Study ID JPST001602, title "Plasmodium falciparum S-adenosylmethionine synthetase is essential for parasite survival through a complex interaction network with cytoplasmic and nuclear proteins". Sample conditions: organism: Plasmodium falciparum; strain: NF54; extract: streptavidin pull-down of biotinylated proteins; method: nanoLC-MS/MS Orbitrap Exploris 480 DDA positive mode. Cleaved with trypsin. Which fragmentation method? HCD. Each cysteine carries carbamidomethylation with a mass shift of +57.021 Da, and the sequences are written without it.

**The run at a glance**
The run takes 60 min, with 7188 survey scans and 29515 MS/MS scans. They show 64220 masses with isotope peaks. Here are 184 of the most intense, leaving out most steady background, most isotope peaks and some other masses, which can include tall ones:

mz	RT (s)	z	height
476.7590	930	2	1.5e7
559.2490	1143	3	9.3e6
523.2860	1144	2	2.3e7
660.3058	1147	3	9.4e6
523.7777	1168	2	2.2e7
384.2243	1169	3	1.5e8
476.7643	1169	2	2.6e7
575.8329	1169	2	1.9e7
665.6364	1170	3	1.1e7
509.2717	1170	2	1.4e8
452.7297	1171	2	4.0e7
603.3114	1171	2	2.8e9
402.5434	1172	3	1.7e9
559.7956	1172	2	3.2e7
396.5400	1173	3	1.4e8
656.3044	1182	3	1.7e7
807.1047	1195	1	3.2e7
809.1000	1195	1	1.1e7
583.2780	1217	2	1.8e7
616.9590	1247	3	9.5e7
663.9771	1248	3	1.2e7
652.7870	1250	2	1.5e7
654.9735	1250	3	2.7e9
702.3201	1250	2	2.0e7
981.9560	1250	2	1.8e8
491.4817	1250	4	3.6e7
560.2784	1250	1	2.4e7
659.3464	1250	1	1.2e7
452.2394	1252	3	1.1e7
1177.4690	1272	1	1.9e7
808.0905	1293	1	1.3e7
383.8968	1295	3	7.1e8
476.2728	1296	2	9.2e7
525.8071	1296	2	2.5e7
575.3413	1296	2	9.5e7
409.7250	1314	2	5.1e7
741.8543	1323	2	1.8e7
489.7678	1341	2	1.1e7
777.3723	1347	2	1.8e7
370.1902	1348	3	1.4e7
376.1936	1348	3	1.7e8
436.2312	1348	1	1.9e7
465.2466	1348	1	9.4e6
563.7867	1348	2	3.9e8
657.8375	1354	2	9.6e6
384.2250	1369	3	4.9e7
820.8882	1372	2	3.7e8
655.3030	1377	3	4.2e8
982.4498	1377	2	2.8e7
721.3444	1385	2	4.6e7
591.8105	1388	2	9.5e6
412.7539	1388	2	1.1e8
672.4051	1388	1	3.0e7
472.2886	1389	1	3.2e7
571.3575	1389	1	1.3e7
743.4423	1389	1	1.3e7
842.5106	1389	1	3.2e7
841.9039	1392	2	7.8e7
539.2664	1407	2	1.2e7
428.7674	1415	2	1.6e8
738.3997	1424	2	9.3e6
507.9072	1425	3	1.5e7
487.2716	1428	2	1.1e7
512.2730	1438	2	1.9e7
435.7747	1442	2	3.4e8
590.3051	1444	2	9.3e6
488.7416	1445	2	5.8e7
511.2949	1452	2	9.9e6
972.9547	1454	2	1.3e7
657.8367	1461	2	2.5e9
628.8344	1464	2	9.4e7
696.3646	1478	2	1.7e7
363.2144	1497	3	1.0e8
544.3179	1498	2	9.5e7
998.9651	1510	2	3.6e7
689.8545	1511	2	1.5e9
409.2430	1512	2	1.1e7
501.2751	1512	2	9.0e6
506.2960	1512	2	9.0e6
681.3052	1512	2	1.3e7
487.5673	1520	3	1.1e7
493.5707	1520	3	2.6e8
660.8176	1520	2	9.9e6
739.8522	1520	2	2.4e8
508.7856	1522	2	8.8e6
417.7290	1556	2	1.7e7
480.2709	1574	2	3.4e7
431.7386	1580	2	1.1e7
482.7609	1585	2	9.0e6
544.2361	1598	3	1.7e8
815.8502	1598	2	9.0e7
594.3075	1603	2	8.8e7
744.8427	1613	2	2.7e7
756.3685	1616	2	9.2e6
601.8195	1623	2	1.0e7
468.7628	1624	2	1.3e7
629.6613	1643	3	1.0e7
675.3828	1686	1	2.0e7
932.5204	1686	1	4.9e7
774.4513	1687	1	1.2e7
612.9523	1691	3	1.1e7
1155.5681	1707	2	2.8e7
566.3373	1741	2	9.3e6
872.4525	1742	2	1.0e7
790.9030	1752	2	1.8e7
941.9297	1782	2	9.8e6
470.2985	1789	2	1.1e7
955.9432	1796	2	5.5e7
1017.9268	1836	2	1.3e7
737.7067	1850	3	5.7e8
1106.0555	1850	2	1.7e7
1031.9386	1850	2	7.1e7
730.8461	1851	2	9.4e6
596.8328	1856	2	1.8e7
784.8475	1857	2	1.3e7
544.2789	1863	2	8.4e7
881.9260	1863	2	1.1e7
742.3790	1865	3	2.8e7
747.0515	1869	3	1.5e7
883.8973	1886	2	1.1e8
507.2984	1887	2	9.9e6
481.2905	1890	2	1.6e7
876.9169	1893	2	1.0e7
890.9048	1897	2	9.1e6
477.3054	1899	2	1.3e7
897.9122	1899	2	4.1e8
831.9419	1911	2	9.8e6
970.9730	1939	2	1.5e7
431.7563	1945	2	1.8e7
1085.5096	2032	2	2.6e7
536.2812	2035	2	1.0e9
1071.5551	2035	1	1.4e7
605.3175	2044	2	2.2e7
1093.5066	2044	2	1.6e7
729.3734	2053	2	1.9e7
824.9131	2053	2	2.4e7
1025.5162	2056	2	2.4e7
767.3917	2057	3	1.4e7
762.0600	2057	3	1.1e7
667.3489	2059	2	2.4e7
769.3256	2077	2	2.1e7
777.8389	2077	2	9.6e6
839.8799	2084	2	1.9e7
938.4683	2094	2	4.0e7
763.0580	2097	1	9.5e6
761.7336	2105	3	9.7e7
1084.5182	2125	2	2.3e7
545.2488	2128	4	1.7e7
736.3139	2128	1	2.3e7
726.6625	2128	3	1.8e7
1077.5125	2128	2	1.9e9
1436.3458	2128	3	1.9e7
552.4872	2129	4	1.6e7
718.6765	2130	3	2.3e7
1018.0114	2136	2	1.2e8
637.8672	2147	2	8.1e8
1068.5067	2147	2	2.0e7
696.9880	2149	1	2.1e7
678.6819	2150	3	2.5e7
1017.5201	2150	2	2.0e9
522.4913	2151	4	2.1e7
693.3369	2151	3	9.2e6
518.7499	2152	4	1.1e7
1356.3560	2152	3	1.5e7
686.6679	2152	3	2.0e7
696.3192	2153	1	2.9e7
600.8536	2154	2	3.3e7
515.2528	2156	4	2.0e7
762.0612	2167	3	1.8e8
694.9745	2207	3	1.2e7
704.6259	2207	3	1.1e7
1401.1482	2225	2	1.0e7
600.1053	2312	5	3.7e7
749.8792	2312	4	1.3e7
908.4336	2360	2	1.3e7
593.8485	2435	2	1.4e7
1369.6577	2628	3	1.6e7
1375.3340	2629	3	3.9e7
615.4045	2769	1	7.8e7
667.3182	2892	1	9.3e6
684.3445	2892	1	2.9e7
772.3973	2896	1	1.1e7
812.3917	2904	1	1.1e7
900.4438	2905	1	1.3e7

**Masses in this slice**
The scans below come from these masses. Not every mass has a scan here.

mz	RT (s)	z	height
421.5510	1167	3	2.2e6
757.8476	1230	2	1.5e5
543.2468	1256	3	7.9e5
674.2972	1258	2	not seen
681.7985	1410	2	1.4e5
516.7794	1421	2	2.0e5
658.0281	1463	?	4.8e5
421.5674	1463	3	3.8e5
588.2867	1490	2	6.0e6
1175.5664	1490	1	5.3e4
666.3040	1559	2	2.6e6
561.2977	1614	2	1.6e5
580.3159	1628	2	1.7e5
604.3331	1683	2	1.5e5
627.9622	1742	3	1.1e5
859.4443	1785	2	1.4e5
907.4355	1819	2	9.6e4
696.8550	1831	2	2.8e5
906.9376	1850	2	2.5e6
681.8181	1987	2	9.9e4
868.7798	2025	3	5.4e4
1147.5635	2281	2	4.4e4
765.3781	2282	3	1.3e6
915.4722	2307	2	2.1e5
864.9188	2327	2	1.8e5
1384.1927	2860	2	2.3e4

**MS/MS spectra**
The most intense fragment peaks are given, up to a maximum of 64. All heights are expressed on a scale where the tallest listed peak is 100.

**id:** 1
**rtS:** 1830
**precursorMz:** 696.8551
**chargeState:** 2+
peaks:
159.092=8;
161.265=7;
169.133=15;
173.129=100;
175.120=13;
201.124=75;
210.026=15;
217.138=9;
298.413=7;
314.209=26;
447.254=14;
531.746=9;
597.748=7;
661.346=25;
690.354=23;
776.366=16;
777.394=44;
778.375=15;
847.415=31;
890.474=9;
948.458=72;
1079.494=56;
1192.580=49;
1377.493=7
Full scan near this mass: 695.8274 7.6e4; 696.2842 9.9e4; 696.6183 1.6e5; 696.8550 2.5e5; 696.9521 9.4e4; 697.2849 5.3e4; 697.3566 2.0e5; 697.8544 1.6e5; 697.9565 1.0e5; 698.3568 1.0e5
Annotation: [(175.120, "y1 +R"), (661.346, "y5"), (776.366, "y6 +D"), (847.415, "y7 +A"), (948.458, "y8 +T"), (1079.494, "y9 +M"), (1192.580, "y10 +L"), (201.124, "b2 +TV"), (314.209, "b3 +L"), (531.746, "y9-NH3^2+"), (173.129, "a2")]
Best hit: TVLMTADQMLNR
Probability: 99%

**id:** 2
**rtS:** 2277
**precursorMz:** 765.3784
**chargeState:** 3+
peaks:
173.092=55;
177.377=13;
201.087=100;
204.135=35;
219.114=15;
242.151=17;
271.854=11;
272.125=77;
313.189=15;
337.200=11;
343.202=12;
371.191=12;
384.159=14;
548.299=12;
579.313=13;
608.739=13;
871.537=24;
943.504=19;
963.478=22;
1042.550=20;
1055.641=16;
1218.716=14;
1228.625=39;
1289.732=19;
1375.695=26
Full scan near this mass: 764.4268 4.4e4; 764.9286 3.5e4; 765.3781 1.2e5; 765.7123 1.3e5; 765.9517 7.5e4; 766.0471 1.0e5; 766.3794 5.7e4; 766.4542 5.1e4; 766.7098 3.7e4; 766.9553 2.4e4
Annotation: [(204.135, "y2 +GK"), (579.313, "y5 +DFI"), (943.504, "y8 +NLH"), (1042.550, "y9 +V"), (1228.625, "y11 +GE"), (1375.695, "y12 +F"), (201.087, "b2 +AE"), (272.125, "b3 +A"), (371.191, "b4 +V"), (173.092, "a2"), (219.114, "internal FA")]
Best hit: AEAVFADNTFGEVNLHDFIGK
Probability: 90%

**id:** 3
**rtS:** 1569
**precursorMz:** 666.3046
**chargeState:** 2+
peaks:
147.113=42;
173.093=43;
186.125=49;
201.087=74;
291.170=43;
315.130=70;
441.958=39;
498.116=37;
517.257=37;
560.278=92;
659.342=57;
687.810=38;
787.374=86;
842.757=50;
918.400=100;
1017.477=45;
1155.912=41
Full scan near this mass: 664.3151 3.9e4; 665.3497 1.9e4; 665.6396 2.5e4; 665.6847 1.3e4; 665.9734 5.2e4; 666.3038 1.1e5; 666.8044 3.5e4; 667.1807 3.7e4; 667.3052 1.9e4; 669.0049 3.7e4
Annotation: [(147.113, "y1 +K"), (291.170, "y3 +SG"), (787.374, "y7"), (918.400, "y8 +M"), (1017.477, "y9 +V"), (201.087, "b2 +AE"), (315.130, "b3 +N"), (186.125, "y2-H2O"), (173.093, "a2")]
Best hit: AENVMGYEFSGK
Probability: 99%

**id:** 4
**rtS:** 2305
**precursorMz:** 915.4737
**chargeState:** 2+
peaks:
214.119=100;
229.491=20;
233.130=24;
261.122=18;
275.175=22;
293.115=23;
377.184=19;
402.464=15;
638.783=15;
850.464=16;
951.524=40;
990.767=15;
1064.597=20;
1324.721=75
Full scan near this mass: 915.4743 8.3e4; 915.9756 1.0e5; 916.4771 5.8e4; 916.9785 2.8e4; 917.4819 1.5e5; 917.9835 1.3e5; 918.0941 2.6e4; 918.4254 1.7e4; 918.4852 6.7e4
Annotation: [(275.175, "y3 +GAK"), (850.464, "y8"), (951.524, "y9 +T"), (1064.597, "y10 +L"), (1324.721, "y12 +PY"), (214.119, "b2 +VN"), (377.184, "b3 +Y"), (293.115, "internal YE")]
Best hit: VNYEPYLTAYDLIGAK
Probability: 90%

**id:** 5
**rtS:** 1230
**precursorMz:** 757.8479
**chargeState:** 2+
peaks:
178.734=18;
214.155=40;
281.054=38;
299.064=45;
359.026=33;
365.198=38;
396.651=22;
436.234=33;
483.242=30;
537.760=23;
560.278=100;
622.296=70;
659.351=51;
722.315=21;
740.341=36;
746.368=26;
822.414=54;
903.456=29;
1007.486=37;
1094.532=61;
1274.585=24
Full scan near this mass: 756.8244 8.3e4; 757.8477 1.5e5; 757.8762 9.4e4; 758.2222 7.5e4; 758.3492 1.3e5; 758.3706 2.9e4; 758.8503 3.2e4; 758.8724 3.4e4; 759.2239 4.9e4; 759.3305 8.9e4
Annotation: no assignments
Best hit: no confident match

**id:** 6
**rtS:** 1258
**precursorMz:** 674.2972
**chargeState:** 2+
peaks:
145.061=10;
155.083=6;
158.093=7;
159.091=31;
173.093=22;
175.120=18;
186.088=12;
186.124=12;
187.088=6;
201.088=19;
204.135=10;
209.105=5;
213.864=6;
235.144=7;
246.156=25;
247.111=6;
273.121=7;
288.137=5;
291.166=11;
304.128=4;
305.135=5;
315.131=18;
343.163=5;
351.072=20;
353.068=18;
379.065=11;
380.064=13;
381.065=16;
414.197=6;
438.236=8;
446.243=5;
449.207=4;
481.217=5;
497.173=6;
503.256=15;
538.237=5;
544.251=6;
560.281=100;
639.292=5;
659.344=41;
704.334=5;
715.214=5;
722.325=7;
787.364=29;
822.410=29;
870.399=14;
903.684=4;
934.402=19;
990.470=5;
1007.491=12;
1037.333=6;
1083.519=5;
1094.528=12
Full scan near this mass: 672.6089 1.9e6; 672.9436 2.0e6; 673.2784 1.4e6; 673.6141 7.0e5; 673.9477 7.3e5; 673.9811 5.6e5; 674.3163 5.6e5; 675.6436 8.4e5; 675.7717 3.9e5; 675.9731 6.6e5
Compared with scan 3, the neutral mass is about 15.99 Da heavier. Shared peaks include that scan's b2, b3, y3 and y7. Moved by the same mass: that scan's y8 to 934.402.
Annotation: [(204.135, "y2 +GK"), (291.166, "y3 +S"), (438.236, "y4 +F"), (787.364, "y7 +GYE"), (934.402, "y8 +M(ox)"), (201.088, "b2 +AE"), (315.131, "b3 +N"), (414.197, "b4 +V"), (186.124, "y2-H2O"), (870.399, "y8-CH4SO"), (1083.519, "y10-CH4SO"), (173.093, "a2"), (343.163, "internal ENV"), (497.173, "internal M(ox)GYE")]
Best hit: AENVM(ox)GYEFSGK
Probability: 99%

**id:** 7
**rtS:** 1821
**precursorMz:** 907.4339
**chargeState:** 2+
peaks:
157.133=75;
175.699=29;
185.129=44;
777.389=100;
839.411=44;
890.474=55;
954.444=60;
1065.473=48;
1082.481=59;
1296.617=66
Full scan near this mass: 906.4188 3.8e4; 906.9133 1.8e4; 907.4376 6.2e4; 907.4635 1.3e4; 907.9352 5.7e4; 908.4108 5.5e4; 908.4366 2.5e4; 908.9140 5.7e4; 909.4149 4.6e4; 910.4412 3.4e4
Annotation: [(839.411, "y7"), (954.444, "y8 +N(deam)"), (1082.481, "y9 +Q"), (1296.617, "y11 +DV"), (185.129, "b2 +AI"), (1065.473, "y9-NH3"), (157.133, "a2")]
Best hit: AITTMDVQN(deam)SYDDVLK
Probability: 90%

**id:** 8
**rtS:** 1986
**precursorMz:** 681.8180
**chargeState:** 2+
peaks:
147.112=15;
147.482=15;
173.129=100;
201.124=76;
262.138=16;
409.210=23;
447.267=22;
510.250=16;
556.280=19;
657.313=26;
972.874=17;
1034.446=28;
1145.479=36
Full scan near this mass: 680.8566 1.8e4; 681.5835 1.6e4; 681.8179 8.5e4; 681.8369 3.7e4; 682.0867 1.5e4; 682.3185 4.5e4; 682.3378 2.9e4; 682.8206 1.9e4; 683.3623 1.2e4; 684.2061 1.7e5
Annotation: [(147.112, "y1 +K"), (262.138, "y2 +D"), (409.210, "y3 +F"), (556.280, "y4 +F"), (657.313, "y5 +T"), (1034.446, "y8 +DFD"), (201.124, "b2 +TV"), (1145.479, "y9-NH3"), (173.129, "a2")]
Best hit: TVQDFDTFFDK
Probability: 99%

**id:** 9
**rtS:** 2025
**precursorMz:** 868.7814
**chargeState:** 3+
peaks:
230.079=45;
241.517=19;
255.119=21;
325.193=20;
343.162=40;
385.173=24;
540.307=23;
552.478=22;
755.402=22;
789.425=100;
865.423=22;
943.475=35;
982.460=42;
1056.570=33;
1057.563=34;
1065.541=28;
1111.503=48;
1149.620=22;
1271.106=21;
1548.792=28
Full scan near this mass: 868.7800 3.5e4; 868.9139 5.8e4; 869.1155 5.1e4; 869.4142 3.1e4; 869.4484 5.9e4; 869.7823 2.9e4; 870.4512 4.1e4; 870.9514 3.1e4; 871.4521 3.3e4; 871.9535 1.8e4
Annotation: [(982.460, "y9"), (1111.503, "y10 +E"), (943.475, "b8"), (343.162, "internal DGIG")]
Best hit: KNLEEISEIPVQLETSNDGIGYR
Probability: 60%

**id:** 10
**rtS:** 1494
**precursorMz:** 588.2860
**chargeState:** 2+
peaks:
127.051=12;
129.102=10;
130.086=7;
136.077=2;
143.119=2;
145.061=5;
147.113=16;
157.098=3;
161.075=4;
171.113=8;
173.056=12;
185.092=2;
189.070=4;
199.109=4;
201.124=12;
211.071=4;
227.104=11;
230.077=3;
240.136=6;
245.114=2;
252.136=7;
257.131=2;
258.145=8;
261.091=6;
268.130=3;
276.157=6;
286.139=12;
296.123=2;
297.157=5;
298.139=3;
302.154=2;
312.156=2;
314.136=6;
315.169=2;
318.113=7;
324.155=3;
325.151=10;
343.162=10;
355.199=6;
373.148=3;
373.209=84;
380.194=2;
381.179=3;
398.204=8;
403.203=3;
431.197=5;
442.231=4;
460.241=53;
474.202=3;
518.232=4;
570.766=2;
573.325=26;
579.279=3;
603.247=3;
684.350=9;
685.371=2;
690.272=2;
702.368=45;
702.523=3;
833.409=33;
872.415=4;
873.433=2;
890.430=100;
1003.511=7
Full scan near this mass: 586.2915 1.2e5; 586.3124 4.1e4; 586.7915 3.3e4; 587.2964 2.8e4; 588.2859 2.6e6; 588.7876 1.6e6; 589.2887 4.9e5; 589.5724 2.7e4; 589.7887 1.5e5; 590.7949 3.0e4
Annotation: [(147.113, "y1 +K"), (276.157, "y2 +E"), (373.209, "y3 +P"), (460.241, "y4 +S"), (573.325, "y5 +I"), (702.368, "y6 +E"), (833.409, "y7 +M"), (890.430, "y8 +G"), (1003.511, "y9 +L"), (173.056, "b2 +GD"), (286.139, "b3 +L"), (343.162, "b4 +G"), (474.202, "b5 +M"), (603.247, "b6 +E"), (129.102, "y1-H2O"), (130.086, "y1-NH3"), (355.199, "y3-H2O"), (442.231, "y4-H2O"), (872.415, "y8-H2O"), (268.130, "b3-H2O"), (325.151, "b4-H2O"), (145.061, "a2"), (258.145, "a3"), (315.169, "a4"), (579.279, "precursor-H2O^2+"), (143.119, "internal LG-CO"), (157.098, "internal SP-CO"), (161.075, "internal GM-CO"), (171.113, "internal LG"), (185.092, "internal SP"), (189.070, "internal GM"), (199.109, "internal PE-CO"), (201.124, "internal IS"), (227.104, "internal PE"), (261.091, "internal ME"), (296.123, "internal SPE-H2O"), (302.154, "internal LGM"), (314.136, "internal SPE"), (318.113, "internal GME"), (431.197, "internal LGME")]
Best hit: GDLGMEISPEK
Probability: 99%

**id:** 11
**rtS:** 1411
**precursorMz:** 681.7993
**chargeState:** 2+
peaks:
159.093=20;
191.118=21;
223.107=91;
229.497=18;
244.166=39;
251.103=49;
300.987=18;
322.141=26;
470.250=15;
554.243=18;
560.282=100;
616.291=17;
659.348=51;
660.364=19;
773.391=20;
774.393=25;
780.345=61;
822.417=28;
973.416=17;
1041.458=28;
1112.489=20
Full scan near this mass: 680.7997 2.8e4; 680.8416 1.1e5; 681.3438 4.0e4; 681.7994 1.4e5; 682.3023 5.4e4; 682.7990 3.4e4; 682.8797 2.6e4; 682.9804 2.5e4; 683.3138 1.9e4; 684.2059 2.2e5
Annotation: [(554.243, "y4"), (780.345, "y6 +PE"), (1041.458, "y8 +FN"), (1112.489, "y9 +A"), (251.103, "b2 +SY"), (322.141, "b3 +A"), (223.107, "a2")]
Best hit: SYAFNPEN(deam)YEK
Probability: 75%

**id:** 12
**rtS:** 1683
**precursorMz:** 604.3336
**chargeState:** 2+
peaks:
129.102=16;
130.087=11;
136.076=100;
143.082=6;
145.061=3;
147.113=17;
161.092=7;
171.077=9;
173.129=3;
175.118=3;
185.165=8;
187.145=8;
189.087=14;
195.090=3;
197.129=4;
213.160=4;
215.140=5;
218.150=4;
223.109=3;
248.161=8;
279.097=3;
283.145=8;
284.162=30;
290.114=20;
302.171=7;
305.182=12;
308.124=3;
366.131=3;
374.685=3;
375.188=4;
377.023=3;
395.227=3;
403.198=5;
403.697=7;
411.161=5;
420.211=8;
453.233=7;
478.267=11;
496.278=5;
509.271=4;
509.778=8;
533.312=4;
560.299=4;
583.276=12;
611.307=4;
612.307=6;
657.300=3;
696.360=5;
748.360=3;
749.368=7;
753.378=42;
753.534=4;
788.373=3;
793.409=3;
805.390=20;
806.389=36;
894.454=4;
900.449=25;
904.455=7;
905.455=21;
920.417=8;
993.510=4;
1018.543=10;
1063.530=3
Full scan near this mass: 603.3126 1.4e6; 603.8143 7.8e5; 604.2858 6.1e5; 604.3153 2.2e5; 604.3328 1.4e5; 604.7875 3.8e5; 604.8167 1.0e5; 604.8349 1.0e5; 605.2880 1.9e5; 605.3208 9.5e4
Annotation: [(147.113, "y1 +K"), (478.267, "y4 +PFS"), (793.409, "y7 +SEV"), (894.454, "y8 +T"), (993.510, "y9 +V"), (215.140, "b2 +IT"), (129.102, "y1-H2O"), (130.087, "y1-NH3"), (560.299, "y5-NH3"), (197.129, "b2-H2O"), (187.145, "a2")]
Best hit: ITVTSEVPFSK
Probability: 80%

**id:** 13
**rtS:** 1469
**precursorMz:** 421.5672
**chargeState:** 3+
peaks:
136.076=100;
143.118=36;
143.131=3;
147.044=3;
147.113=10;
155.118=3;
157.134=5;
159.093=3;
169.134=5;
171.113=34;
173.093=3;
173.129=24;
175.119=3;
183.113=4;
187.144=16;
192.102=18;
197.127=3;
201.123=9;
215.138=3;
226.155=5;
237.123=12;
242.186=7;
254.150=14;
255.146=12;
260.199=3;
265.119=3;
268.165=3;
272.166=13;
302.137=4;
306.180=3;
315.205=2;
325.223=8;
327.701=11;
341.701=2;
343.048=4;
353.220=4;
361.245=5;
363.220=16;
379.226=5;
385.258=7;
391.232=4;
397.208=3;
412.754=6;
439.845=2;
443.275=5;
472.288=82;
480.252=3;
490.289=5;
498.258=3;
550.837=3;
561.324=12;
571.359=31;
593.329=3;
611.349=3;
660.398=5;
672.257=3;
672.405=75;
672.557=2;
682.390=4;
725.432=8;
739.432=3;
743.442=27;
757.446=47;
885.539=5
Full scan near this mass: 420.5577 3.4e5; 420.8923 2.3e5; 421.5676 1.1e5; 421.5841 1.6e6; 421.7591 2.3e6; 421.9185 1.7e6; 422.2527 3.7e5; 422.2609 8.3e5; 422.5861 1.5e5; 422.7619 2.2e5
Annotation: no assignments
Best hit: none found

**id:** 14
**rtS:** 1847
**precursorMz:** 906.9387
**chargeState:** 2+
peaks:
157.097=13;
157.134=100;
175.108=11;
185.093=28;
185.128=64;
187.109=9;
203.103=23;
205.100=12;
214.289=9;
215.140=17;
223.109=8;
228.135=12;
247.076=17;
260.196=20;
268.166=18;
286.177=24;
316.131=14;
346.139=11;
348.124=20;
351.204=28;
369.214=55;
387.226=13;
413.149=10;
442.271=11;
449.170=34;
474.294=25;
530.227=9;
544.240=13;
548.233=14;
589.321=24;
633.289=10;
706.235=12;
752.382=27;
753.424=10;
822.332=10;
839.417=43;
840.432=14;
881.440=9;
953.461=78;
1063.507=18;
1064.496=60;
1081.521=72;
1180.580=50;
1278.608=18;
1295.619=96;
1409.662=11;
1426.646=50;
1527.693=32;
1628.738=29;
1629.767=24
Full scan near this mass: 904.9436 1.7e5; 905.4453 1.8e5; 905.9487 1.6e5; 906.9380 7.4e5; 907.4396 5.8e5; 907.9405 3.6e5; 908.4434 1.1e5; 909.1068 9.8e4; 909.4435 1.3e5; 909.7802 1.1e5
Compared with scan 7, the neutral mass is about 0.99 Da lighter. Recurring here: scan 7's b2 and y7. Shifted by that mass: scan 7's y8 to 953.461, y11 to 1295.619.
Annotation: [(260.196, "y2 +LK"), (474.294, "y4 +DV"), (589.321, "y5 +D"), (752.382, "y6 +Y"), (839.417, "y7 +S"), (953.461, "y8 +N"), (1081.521, "y9 +Q"), (1180.580, "y10 +V"), (1295.619, "y11 +D"), (1426.646, "y12 +M"), (1527.693, "y13 +T"), (1628.738, "y14 +T"), (185.128, "b2 +AI"), (286.177, "b3 +T"), (387.226, "b4 +T"), (633.289, "b6 +MD"), (1063.507, "y9-H2O"), (1064.496, "y9-NH3"), (1278.608, "y11-NH3"), (268.166, "b3-H2O"), (369.214, "b4-H2O"), (157.134, "a2"), (175.108, "internal TT-CO"), (185.093, "internal TT-H2O"), (203.103, "internal TT"), (215.140, "internal IT"), (228.135, "internal VQ"), (247.076, "internal MD"), (348.124, "internal TMD"), (449.170, "internal TTMD")]
Best hit: AITTMDVQNSYDDVLK
Probability: 99%

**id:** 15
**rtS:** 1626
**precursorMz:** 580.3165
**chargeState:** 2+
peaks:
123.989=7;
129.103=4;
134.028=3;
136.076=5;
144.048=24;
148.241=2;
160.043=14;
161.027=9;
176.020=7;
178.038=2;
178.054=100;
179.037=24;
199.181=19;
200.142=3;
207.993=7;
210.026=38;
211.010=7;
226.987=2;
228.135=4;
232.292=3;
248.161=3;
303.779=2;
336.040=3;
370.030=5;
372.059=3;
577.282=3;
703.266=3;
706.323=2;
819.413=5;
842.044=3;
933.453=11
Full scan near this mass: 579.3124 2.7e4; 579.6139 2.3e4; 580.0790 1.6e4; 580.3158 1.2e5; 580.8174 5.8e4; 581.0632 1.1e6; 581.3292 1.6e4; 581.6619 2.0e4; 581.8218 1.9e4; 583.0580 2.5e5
Annotation: [(248.161, "y2 +TK"), (577.282, "y5 +DDV"), (706.323, "y6 +E"), (819.413, "y7 +L"), (933.453, "y8 +N"), (129.103, "y1-H2O"), (199.181, "a2")]
Best hit: LINLEDDVTK
Probability: 90%

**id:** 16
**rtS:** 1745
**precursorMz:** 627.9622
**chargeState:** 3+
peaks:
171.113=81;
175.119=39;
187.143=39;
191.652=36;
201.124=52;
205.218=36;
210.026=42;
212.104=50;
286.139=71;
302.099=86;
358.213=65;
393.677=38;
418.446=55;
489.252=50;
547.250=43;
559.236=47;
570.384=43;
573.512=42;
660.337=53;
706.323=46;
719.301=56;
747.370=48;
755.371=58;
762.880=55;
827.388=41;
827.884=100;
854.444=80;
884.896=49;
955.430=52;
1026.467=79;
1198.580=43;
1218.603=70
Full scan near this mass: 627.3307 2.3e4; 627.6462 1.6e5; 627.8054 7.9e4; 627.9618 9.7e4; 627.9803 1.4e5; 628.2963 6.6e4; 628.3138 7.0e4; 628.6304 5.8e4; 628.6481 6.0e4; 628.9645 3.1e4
Annotation: [(175.119, "y1 +R"), (547.250, "y4 +ENE"), (660.337, "y5 +L"), (1218.603, "y10"), (747.370, "y12^2+ +FQ"), (827.388, "y13^2+ +C"), (884.896, "y14^2+ +D"), (201.124, "a2")]
Best hit: IDCFQSDIDKLENER
Probability: 98%

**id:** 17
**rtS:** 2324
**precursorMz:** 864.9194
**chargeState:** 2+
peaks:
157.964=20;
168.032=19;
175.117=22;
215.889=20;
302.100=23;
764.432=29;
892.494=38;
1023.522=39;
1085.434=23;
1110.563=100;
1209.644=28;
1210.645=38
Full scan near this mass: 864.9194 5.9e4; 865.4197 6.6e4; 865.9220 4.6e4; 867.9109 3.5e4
Annotation: [(175.117, "y1 +R"), (764.432, "y6"), (892.494, "y7 +Q"), (1023.522, "y8 +M"), (1110.563, "y9 +S"), (1209.644, "y10 +V"), (302.100, "internal DGE"), (1210.645, "y10 isotope")]
Best hit: FADGEVSMQFLESIR
Probability: 90%

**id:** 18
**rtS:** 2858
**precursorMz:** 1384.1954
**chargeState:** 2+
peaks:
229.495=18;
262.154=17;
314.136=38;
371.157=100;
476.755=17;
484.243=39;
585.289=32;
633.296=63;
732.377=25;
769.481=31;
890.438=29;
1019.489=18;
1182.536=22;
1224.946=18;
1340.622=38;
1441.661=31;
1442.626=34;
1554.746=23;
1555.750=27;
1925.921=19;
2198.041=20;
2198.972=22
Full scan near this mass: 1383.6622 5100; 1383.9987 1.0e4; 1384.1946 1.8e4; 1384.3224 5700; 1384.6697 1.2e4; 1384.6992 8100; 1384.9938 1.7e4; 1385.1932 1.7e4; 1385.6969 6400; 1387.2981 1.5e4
Annotation: no assignments
Best hit: not identified

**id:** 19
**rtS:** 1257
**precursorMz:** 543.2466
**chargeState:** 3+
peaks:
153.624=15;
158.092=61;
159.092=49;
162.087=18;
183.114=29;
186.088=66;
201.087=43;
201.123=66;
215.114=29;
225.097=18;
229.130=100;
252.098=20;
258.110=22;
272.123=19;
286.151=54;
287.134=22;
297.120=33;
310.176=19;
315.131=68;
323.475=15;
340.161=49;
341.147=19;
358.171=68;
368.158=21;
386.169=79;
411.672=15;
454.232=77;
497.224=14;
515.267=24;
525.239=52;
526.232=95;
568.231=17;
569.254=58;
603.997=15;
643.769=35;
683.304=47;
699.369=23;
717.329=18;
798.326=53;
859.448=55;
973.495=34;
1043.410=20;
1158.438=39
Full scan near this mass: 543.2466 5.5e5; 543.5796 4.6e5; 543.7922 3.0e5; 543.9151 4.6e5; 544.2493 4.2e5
Annotation: [(310.176, "y2 +YK"), (454.232, "y4 +GS"), (569.254, "y5 +N(deam)"), (683.304, "y6 +N"), (798.326, "y7 +D"), (1043.410, "y9 +NM"), (1158.438, "y10 +D"), (643.769, "y11^2+ +K"), (699.369, "b6"), (201.123, "a2"), (358.171, "internal KDN")]
Best hit: LDLKDNMDNN(deam)GSYK
Probability: 98%

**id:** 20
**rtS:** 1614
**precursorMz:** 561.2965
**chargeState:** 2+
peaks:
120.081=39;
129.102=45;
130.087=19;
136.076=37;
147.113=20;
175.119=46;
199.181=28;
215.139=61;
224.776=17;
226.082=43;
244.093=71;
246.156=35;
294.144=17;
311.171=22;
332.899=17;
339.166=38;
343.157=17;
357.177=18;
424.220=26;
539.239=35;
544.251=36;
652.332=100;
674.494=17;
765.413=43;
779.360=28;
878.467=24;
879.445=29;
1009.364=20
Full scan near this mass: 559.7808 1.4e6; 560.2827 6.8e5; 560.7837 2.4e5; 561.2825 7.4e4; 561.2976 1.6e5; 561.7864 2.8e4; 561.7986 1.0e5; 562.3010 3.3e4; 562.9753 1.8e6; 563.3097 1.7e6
Annotation: [(147.113, "y1 +K"), (424.220, "y3 +NY"), (652.332, "y5 +LD"), (765.413, "y6 +I"), (244.093, "b2 +EN"), (357.177, "b3 +L"), (129.102, "y1-H2O"), (130.087, "y1-NH3"), (226.082, "b2-H2O"), (339.166, "b3-H2O"), (136.076, "Y immonium")]
Best hit: ENLILDNYK
Probability: 99%

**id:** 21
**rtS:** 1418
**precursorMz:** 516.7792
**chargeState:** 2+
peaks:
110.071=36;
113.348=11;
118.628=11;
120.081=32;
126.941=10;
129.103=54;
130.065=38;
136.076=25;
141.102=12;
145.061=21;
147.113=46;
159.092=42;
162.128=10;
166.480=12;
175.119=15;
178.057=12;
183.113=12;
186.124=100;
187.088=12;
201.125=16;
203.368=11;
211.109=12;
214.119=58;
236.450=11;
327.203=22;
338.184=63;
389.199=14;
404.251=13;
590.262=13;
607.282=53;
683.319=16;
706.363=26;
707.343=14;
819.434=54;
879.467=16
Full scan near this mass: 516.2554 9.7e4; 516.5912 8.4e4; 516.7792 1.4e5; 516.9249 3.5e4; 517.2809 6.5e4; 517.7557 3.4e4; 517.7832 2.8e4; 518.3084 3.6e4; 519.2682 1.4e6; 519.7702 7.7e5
Annotation: [(175.119, "y1 +R"), (338.184, "y2 +Y"), (607.282, "y5 +PGD"), (706.363, "y6 +V"), (819.434, "y7 +I"), (214.119, "b2 +NV"), (327.203, "b3 +I"), (590.262, "y5-NH3"), (186.124, "a2"), (136.076, "Y immonium")]
Best hit: NVIVPGDYR
Probability: 99%

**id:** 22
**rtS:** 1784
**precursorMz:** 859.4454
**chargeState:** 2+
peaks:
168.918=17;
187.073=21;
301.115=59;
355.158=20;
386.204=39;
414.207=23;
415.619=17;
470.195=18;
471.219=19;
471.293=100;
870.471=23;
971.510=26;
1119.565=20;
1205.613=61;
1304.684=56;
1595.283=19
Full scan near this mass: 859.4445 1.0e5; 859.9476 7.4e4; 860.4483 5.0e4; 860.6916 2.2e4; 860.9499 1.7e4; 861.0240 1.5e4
Annotation: [(471.293, "y4"), (870.471, "y8"), (971.510, "y9 +T"), (1205.613, "y11 +SF"), (1304.684, "y12 +V"), (187.073, "b2 +GE"), (301.115, "b3 +N"), (414.207, "b4 +I"), (386.204, "a4")]
Best hit: GENIVSFTAEQAPINK
Probability: 90%

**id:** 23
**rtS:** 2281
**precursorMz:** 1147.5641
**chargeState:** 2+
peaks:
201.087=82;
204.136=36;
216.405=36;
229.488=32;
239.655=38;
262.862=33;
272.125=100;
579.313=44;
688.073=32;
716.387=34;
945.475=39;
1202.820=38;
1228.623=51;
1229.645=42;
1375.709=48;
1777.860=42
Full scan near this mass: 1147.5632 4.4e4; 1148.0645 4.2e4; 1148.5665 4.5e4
Same neutral mass as scan 2, in a different charge state and at about the same time. The peaks in common include scan 2's b2, b3, y2, y5, y11 and y12.
Annotation: [(204.136, "y2 +GK"), (579.313, "y5 +DFI"), (716.387, "y6 +H"), (1228.623, "y11"), (1375.709, "y12 +F"), (201.087, "b2 +AE"), (272.125, "b3 +A")]
Best hit: AEAVFADNTFGEVNLHDFIGK
Probability: 90%

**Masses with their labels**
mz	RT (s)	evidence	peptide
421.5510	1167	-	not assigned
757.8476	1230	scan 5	not assigned
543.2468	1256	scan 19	LDLKDNMDNN(deam)GSYK
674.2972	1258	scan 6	AENVM(ox)GYEFSGK
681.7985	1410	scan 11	SYAFNPEN(deam)YEK (uncertain)
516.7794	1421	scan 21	NVIVPGDYR
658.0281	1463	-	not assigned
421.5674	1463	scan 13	not assigned
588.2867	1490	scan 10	GDLGMEISPEK
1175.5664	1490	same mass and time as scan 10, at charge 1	GDLGMEISPEK
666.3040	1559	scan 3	AENVMGYEFSGK
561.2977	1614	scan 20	ENLILDNYK
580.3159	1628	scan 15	LINLEDDVTK
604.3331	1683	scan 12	ITVTSEVPFSK (uncertain)
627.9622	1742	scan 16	IDCFQSDIDKLENER
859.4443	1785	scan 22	GENIVSFTAEQAPINK
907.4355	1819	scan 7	AITTMDVQN(deam)SYDDVLK
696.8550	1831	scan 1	TVLMTADQMLNR
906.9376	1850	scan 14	AITTMDVQNSYDDVLK
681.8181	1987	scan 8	TVQDFDTFFDK
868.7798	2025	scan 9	KNLEEISEIPVQLETSNDGIGYR (uncertain)
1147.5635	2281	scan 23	AEAVFADNTFGEVNLHDFIGK
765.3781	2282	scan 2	AEAVFADNTFGEVNLHDFIGK
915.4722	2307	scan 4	VNYEPYLTAYDLIGAK
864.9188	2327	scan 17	FADGEVSMQFLESIR
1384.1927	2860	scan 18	not assigned